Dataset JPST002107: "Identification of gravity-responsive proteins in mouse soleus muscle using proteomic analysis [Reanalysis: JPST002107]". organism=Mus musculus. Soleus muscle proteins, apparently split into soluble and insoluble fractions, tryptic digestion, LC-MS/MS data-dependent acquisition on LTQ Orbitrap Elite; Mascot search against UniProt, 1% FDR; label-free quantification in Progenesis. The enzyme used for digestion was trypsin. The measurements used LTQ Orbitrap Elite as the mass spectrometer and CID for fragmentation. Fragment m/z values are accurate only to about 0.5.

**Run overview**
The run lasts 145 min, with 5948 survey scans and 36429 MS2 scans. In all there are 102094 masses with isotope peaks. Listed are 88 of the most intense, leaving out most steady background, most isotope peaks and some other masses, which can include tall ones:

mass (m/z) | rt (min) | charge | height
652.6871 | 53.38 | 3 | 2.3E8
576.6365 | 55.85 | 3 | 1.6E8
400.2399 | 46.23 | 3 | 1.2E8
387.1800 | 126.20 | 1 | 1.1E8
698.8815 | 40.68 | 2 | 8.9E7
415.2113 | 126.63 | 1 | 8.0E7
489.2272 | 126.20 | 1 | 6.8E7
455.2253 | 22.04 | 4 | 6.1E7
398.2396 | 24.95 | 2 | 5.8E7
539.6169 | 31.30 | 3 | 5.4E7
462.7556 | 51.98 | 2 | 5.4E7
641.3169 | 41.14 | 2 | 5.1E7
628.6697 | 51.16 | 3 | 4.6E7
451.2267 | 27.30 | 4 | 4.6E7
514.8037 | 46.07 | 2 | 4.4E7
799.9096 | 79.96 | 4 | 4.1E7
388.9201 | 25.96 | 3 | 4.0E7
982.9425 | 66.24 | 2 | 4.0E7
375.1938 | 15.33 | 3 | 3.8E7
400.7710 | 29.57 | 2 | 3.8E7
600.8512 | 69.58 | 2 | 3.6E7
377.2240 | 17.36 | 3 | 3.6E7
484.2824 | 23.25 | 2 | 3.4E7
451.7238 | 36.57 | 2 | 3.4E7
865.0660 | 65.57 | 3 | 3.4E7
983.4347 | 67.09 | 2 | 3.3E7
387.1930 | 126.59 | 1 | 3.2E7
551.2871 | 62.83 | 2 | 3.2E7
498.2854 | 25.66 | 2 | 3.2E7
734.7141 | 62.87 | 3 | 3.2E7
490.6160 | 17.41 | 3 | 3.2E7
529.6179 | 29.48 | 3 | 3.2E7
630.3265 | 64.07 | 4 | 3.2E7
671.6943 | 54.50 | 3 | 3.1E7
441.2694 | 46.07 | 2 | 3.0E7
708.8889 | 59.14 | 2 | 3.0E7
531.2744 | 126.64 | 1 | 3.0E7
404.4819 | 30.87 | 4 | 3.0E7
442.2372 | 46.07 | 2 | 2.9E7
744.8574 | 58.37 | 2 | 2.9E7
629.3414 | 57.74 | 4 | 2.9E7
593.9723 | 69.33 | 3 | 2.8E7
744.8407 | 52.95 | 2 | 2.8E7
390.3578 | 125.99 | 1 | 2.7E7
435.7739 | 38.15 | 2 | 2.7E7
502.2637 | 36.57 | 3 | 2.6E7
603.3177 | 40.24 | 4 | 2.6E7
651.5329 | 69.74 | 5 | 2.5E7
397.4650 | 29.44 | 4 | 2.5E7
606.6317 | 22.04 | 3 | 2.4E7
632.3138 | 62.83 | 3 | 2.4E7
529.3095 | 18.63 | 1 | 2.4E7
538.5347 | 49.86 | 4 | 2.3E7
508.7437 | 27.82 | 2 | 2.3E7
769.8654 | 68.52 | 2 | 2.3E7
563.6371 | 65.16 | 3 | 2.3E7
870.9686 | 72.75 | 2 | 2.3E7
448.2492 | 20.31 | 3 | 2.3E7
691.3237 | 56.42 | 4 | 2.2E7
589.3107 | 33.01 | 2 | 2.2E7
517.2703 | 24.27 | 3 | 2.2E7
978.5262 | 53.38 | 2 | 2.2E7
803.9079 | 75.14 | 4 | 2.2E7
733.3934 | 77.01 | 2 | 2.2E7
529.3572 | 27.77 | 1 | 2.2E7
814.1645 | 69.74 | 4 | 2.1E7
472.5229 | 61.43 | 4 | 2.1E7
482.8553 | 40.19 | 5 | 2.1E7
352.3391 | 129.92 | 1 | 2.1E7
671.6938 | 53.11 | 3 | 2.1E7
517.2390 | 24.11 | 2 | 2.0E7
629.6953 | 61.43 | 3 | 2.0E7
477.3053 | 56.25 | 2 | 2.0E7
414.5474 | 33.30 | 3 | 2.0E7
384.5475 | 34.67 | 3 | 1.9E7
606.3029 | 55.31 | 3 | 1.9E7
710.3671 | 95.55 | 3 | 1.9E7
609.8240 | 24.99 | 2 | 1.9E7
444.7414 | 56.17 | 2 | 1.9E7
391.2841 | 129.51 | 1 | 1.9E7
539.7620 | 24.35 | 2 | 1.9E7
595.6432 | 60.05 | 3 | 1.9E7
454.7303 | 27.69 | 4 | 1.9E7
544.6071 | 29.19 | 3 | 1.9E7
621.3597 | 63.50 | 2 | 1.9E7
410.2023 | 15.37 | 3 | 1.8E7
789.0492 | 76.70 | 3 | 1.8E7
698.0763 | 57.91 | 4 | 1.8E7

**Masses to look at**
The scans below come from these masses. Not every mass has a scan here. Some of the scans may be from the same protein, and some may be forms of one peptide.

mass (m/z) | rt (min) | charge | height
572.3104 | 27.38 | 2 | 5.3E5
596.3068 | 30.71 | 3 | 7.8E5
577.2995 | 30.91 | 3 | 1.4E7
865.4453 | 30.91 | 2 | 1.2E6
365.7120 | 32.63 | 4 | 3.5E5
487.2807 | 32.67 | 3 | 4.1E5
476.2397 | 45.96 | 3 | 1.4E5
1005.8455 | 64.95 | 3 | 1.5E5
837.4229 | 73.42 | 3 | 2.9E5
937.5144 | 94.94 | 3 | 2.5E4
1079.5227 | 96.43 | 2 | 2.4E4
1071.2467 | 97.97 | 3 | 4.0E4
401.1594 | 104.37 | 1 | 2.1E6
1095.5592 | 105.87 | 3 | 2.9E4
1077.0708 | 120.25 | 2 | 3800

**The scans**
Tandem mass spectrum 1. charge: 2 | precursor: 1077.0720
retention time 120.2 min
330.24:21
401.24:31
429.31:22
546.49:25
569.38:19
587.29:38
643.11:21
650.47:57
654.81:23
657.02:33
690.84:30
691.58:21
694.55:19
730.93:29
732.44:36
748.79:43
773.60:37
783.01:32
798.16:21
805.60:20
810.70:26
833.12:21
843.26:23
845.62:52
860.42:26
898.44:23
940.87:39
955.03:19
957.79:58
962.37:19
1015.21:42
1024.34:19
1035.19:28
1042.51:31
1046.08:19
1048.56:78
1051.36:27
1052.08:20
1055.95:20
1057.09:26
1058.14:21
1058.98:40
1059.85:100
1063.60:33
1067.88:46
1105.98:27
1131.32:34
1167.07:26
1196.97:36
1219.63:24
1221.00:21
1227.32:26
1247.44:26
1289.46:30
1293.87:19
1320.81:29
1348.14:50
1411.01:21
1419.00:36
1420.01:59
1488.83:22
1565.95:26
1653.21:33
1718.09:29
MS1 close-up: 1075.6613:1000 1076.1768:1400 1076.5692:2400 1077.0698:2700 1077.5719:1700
Candidate: unassigned

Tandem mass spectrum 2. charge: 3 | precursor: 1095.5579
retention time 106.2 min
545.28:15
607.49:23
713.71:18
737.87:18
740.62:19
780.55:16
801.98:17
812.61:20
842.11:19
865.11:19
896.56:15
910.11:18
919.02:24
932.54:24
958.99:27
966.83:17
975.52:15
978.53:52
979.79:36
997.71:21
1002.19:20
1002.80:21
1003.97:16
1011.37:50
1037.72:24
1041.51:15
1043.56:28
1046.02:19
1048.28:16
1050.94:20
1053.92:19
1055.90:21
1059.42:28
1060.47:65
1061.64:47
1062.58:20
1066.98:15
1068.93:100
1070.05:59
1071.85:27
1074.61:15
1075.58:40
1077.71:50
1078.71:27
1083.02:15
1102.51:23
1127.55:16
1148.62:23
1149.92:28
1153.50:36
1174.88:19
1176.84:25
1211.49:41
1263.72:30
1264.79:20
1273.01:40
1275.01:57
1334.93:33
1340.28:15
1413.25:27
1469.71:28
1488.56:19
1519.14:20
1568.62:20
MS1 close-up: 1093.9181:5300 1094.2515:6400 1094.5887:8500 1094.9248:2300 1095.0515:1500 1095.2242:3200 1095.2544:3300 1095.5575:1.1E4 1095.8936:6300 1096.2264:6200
Candidate: LGTTRAPSYGAGELLDFSLADAVNQEFLATR via the M+1 peak - 30%
From: Desmin (Des, P31001), if the peptide is right
Assigned peaks: 607.49: y5, 801.98: b16++, 910.11: b18-H2O++, 919.02: b18++, 975.52: b19++, 978.53: y8, 1002.19: b20-H2O++, 1011.37: b20++, 1068.93: b21++, 1075.58: b11, 1077.71: y9, 1078.71: y9 isotope, 1148.62: y10, 1153.50: b23++, 1263.72: y11, 1264.79: y11 isotope, 1275.01: b25++, 1334.93: y12

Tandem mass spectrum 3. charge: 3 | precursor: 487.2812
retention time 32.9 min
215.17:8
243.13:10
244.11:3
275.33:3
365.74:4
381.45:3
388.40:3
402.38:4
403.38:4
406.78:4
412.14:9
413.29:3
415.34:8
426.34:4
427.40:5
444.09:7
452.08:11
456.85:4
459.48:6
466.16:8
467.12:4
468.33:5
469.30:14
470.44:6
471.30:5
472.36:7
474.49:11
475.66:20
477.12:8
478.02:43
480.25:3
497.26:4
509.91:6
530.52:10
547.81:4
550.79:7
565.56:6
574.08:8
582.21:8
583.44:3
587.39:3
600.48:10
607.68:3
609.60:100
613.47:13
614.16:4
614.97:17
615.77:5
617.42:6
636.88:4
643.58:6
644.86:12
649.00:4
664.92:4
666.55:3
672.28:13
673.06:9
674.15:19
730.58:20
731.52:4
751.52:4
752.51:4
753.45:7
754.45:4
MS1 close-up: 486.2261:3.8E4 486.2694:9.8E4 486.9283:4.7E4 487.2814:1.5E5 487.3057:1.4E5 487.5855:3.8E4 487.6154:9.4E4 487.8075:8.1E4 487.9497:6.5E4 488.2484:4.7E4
Candidate: IISIDTSSLRAAGR - 95%
From: Nuclear receptor coactivator 1 (Ncoa1, P70365)
Assigned peaks: 215.17: y2-NH3, 412.14: y12+++, 427.40: b4, 530.52: y5, 614.97: b12++, 674.15: y13++, 730.58: y7 or b7

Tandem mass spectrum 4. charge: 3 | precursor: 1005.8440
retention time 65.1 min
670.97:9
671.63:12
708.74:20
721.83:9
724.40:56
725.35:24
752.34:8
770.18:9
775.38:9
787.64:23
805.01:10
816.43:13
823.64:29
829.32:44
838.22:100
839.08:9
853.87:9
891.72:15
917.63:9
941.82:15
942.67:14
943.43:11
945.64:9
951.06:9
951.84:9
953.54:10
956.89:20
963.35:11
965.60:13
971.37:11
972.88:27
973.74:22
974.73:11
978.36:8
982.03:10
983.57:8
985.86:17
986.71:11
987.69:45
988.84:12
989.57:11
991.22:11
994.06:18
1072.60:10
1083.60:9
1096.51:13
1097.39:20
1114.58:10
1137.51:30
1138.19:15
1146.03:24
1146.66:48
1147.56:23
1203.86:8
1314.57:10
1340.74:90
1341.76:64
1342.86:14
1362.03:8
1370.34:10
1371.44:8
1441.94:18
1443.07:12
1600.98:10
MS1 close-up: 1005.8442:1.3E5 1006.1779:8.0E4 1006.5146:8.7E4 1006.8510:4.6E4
Candidate: KFIWTNHKFNVSATPEQYVPYSTTR via the M+1 peak - 75%; KFIWTN(deam)HKFNVSATPEQYVPYSTTR - 5%; KFIWTNHKFN(deam)VSATPEQYVPYSTTR - 5%
From: NADH dehydrogenase [ubiquinone] 1 alpha subcomplex subunit 12 (Ndufa12, Q7TMF3)
Assigned peaks, assuming the first: 708.74: b11++, 721.83: y12++, 724.40: y6, 725.35: y6 isotope, 752.34: b12++, 787.64: b13++, 823.64: y7, 829.32: b14-H2O++, 838.22: b14++, 951.06: b16++, 1114.58: y9, 1340.74: y11, 1341.76: y11 isotope, 1370.34: y23++ or b23++, 1441.94: y12, 1443.07: y12 isotope

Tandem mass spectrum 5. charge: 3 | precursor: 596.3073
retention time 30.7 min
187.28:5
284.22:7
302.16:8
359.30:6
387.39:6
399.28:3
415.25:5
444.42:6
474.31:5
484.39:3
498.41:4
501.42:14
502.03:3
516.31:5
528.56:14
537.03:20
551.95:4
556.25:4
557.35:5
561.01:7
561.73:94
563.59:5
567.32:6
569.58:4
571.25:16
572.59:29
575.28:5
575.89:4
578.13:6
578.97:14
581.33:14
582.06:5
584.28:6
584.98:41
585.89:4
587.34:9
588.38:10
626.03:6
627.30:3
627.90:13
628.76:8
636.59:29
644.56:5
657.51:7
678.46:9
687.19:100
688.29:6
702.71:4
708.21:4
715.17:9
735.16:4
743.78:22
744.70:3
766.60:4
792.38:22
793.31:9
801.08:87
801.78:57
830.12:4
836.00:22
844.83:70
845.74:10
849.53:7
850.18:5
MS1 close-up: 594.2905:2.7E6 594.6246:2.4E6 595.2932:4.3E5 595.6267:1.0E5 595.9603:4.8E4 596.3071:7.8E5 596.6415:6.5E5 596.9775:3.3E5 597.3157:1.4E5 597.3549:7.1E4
Candidate: VSDLTQAANK(cam)NNDALR - 70%
From: Desmin (Des, P31001), if the peptide is right
Assigned peaks: 284.22: b3-H2O, 302.16: b3, 359.30: y3, 415.25: b4, 474.31: y4, 501.42: y8++, 516.31: b5, 537.03: y9++, 571.25: y5-NH3, 572.59: y10++, 588.38: y5, 636.59: y11++, 657.51: b12++, 687.19: y12++, 715.17: b13++ or b7, 743.78: y13++, 801.08: y14++, 844.83: y15++

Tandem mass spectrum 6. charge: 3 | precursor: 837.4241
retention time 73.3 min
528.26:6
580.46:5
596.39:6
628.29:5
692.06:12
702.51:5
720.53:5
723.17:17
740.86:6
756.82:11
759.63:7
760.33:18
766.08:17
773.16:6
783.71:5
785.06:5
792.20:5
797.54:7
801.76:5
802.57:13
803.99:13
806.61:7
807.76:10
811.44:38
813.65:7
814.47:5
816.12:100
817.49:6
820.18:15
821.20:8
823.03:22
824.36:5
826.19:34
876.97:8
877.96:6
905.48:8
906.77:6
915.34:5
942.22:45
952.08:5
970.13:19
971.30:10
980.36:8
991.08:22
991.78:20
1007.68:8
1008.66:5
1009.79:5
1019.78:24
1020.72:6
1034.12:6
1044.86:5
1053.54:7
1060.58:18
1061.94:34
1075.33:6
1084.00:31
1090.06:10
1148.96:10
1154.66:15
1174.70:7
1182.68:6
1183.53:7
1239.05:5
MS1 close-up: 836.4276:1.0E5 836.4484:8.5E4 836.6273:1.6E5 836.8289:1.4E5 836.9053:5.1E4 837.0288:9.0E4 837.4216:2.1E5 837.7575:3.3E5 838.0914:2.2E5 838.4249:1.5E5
Candidate: TNEKVELQELND(cam)RFANYIEK - 25%; TNEKVELQELNDRFANYIE(cam)K - 20%; TNEKVELQE(cam)LNDRFANYIEK - 10%
Positional isomers that this scan does not fully resolve.
From: Desmin (Des, P31001), if the peptide is right
Assigned peaks, assuming the first: 766.08: y18+++, 785.06: y12++, 803.99: y19+++, 905.48: y14++, 942.22: b8, 970.13: y15++, 1019.78: y16++, 1053.54: b9-H2O, 1061.94: b17++, 1084.00: y17++, 1182.68: b19++

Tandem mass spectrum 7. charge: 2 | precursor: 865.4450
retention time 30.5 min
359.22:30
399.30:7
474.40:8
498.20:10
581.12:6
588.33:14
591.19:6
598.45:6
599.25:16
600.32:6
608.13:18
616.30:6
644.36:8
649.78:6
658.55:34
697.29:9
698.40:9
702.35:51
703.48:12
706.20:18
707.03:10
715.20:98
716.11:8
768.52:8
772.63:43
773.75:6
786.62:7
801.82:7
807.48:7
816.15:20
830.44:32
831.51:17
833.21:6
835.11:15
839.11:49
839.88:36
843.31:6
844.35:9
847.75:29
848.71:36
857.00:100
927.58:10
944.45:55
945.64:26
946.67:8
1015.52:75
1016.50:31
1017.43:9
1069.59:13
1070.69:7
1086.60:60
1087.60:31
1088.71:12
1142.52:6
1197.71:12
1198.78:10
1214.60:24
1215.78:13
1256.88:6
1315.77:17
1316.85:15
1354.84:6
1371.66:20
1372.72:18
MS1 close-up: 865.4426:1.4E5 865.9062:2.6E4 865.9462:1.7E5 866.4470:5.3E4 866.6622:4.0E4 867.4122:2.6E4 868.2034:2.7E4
Candidate: VSDLTQAANKNNDALR - 99%
From: Desmin (Des, P31001)
Assigned peaks: 359.22: y3, 474.40: y4, 498.20: b5-H2O, 588.33: y5, 608.13: y11++, 616.30: a6, 644.36: b6, 658.55: y12++, 697.29: b7-H2O, 698.40: b7-NH3, 702.35: y6, 703.48: y6 isotope, 715.20: y13++ or b7, 772.63: y14++, 816.15: y15++, 830.44: y7, 831.51: y7 isotope, 944.45: y8, 945.64: y8 isotope, 1015.52: y9, 1016.50: y9 isotope, 1069.59: y10-NH3, 1070.69: y10-NH3 isotope, 1086.60: y10, 1087.60: y10 isotope, 1142.52: b11, 1214.60: y11, 1215.78: y11 isotope, 1315.77: y12, 1316.85: y12 isotope, 1371.66: b13, 1372.72: b13 isotope

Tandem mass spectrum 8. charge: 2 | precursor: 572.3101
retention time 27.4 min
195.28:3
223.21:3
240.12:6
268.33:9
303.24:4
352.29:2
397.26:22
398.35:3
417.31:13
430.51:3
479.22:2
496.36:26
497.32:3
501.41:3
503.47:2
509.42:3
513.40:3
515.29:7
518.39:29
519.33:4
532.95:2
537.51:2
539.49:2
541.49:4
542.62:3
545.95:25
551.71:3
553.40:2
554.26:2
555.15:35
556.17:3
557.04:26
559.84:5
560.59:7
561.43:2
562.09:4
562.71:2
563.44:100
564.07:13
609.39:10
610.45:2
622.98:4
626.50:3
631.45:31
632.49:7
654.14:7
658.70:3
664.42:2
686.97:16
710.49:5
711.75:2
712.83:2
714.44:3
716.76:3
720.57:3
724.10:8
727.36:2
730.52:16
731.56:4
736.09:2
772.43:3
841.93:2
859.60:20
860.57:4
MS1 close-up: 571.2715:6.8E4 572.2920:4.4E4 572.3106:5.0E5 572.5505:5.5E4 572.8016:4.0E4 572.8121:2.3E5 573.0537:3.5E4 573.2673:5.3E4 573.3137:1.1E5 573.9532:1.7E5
Candidate: (cam)-QVEVLTNQR - 60%
From: Desmin (Des, P31001), if the peptide is right
Assigned peaks: 268.33: b2-NH3, 303.24: y2, 397.26: b3-NH3, 398.35: b3-NH3 isotope, 417.31: y3, 496.36: b4-NH3, 497.32: b4-NH3 isotope, 501.41: y4-NH3, 513.40: b4, 518.39: y4, 519.33: y4 isotope, 563.44: precursor-H2O++, 609.39: b5-NH3, 610.45: b5-NH3 isotope, 626.50: b5, 631.45: y5, 632.49: y5 isotope, 710.49: b6-NH3, 730.52: y6, 731.56: y6 isotope, 859.60: y7, 860.57: y7 isotope

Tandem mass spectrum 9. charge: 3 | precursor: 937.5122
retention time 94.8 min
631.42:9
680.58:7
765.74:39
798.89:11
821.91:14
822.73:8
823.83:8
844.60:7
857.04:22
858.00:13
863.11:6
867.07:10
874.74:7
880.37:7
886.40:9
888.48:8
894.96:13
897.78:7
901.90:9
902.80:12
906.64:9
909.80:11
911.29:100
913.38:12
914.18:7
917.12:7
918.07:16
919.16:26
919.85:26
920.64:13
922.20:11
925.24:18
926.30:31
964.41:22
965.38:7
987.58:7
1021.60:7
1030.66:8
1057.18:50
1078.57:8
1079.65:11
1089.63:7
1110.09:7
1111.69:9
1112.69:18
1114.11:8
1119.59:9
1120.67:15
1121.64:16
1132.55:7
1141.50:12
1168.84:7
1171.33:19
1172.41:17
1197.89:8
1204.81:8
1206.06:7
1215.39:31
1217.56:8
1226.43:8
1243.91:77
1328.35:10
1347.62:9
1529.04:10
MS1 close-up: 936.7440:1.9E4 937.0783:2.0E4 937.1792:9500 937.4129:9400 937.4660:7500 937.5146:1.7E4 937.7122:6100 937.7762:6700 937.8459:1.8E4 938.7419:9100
Candidate: GPGLGSTQGQTIALPAQ(deam)GLIEFRDALAK - 30%
From: Transcriptional activator protein Pur-alpha (Pura, P42669), if the peptide is right
Assigned peaks: 765.74: y14++, 821.91: y15++, 886.40: y26+++, 964.41: y18++, 1057.18: y20++, 1079.65: b12-H2O, 1168.84: b13, 1215.39: y23++, 1243.91: y24++

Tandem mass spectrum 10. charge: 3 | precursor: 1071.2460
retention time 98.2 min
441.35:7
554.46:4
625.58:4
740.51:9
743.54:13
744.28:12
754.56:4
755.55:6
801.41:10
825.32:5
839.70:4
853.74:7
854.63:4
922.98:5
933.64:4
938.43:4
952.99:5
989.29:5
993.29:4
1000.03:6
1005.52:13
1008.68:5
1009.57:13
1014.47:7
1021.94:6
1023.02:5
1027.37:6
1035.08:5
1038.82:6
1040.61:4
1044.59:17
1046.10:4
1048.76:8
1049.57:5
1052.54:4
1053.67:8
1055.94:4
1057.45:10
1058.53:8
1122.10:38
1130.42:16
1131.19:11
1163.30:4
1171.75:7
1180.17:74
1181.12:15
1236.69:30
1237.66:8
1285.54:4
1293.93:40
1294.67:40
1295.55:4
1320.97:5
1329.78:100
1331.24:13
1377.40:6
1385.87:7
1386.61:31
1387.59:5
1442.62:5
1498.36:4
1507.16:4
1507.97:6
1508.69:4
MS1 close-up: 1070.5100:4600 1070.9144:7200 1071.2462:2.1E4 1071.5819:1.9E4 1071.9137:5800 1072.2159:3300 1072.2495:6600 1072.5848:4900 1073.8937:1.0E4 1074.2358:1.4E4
Candidate: VVELLADIVQNSSLEDSQ(deam)IEKERDVILR - 20%; VVELLADIVQN(deam)SSLEDSQIEKERDVILR - 5%
Positional isomers that this scan does not fully resolve.
From: Cytochrome b-c1 complex subunit 1, mitochondrial (Uqcrc1, Q9CZ13), if the peptide is right
Assigned peaks, assuming the first: 441.35: b4, 554.46: b5, 625.58: b6, 740.51: b7, 744.28: y12++, 801.41: y13++, 1005.52: y26+++, 1009.57: y17++, 1057.45: y18-H2O++, 1130.42: y19++, 1180.17: y20++, 1236.69: y21++, 1293.93: y22++, 1329.78: y23++, 1386.61: y24++

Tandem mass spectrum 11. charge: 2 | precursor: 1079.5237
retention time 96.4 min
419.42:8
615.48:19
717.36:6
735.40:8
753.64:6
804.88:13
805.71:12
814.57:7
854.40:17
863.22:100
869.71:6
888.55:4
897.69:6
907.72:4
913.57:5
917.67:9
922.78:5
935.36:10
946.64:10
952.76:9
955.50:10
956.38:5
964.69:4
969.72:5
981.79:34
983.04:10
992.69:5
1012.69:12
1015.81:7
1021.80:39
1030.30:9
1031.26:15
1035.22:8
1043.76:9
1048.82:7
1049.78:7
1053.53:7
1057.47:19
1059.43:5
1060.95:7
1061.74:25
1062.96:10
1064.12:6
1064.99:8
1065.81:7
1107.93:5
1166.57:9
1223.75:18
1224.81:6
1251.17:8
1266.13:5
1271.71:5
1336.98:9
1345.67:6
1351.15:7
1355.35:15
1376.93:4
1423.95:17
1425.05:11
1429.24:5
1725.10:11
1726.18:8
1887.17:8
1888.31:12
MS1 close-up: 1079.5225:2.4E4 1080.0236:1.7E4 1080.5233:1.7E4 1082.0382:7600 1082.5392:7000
Candidate: TFGGAPGFSLGSPLSS(ph)PVFPR - 75%; TFGGAPGFSLGS(ph)PLSSPVFPR - 15%; TFGGAPGFSLGSPLS(ph)SPVFPR - 5%
Positional isomers that this scan does not fully resolve.
From: Desmin (Des, P31001)
Assigned peaks, assuming the first: 419.42: y3, 615.48: y5, 717.36: b8-H2O, 735.40: b8, 863.22: y16++, 869.71: y7, 907.72: a10, 917.67: b10-H2O, 935.36: b10, 946.64: y19-H2O++, 955.50: y19++, 981.79: y9-H3PO4, 992.69: b11, 1061.74: b12-H2O or y9-H2O, 1166.57: y10, 1223.75: y11, 1224.81: y11 isotope, 1271.71: b14-H2O, 1336.98: y12, 1376.93: b15, 1423.95: y13, 1425.05: y13 isotope, 1725.10: y16, 1726.18: y16 isotope, 1887.17: b19

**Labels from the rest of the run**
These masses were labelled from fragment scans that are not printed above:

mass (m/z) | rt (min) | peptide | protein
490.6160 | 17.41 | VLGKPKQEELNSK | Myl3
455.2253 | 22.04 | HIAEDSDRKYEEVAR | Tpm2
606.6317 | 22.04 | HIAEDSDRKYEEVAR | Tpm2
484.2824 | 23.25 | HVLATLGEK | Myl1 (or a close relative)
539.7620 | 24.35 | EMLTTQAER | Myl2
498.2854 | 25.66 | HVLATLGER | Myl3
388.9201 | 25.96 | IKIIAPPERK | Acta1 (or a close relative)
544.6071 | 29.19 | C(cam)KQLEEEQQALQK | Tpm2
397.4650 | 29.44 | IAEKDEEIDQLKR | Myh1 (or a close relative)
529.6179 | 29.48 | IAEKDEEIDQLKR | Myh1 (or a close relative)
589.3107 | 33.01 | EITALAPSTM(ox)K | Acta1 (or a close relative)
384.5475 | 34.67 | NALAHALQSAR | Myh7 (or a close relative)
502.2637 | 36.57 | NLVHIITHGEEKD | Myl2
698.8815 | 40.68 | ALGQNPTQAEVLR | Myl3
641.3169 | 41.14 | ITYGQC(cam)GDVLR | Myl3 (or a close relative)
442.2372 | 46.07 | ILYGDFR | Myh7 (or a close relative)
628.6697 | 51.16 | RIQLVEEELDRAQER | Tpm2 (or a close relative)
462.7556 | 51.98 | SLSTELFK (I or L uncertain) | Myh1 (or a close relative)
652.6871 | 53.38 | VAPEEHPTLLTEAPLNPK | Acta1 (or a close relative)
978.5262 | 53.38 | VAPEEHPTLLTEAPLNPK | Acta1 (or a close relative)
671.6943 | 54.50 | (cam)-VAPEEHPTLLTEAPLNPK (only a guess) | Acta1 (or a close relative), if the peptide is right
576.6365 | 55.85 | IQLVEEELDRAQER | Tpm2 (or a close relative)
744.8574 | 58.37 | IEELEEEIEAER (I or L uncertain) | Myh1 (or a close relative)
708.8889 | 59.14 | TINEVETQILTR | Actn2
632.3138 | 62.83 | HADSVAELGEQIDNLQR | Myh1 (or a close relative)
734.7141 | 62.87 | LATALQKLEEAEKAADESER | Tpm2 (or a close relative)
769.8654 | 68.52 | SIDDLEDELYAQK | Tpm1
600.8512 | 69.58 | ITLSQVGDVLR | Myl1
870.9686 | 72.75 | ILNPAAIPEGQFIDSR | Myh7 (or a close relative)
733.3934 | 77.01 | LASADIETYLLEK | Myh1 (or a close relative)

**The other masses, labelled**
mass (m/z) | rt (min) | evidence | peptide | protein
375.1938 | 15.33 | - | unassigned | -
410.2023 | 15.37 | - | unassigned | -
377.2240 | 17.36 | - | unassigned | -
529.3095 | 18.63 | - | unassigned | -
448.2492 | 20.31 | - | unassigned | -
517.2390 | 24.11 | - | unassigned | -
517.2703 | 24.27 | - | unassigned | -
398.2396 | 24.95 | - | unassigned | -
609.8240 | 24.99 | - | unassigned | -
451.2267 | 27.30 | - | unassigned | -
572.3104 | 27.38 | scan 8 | (cam)-QVEVLTNQR (uncertain) | Des, if the peptide is right
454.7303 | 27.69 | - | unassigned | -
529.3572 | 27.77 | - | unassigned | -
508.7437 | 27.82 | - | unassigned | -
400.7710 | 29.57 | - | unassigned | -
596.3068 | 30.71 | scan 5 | VSDLTQAANK(cam)NNDALR (uncertain) | Des, if the peptide is right
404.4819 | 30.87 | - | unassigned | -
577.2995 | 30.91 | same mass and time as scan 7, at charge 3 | VSDLTQAANKNNDALR | Des
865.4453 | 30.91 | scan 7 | VSDLTQAANKNNDALR | Des
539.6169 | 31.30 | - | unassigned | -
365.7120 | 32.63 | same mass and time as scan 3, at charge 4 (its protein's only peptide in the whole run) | IISIDTSSLRAAGR | Ncoa1 (rests on one peptide)
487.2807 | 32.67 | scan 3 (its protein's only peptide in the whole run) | IISIDTSSLRAAGR | Ncoa1 (rests on one peptide)
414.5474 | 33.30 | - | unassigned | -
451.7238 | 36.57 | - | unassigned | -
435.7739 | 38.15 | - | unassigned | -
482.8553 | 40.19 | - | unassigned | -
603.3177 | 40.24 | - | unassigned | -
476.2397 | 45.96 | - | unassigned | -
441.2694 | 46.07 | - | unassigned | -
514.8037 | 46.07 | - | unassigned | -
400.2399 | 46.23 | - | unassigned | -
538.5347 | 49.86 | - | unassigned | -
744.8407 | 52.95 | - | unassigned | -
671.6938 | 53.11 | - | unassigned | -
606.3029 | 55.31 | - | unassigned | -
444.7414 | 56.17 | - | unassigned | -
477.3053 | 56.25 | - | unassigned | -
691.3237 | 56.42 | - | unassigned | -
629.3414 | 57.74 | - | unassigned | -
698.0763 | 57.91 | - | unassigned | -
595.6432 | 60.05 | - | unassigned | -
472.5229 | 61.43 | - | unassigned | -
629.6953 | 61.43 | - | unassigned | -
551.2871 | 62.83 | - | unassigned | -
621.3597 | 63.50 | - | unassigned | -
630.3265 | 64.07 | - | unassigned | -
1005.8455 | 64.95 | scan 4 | KFIWTNHKFNVSATPEQYVPYSTTR via the M+1 peak (modification uncertain) | Ndufa12
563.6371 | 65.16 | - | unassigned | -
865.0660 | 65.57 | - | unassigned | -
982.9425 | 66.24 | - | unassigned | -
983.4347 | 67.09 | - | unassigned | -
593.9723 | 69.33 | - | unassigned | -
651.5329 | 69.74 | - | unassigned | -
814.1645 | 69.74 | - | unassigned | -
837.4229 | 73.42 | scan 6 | TNEKVELQELND(cam)RFANYIEK (only a guess) | Des, if the peptide is right
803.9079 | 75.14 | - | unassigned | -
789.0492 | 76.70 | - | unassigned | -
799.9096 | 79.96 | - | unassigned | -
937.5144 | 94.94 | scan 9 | GPGLGSTQGQTIALPAQ(deam)GLIEFRDALAK (only a guess) | Pura, if the peptide is right
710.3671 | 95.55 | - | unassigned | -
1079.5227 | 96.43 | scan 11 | TFGGAPGFSLGSPLSS(ph)PVFPR (site uncertain) | Des
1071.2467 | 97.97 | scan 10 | VVELLADIVQNSSLEDSQ(deam)IEKERDVILR (only a guess) | Uqcrc1, if the peptide is right
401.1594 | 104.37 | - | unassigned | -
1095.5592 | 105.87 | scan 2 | LGTTRAPSYGAGELLDFSLADAVNQEFLATR via the M+1 peak (only a guess) | Des, if the peptide is right
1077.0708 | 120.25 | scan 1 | unassigned | -
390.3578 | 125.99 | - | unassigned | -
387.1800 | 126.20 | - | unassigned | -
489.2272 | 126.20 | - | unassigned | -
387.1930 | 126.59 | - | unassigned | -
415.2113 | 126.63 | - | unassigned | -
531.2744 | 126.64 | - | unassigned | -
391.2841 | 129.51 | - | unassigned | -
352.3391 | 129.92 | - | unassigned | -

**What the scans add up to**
- Scans 7 and 11: 2 peptides of Desmin (Des, P31001). These scans cover residues 17-37 and 299-314 of its 469 residues. Scans 2, 5, 6 and 8 may belong here too.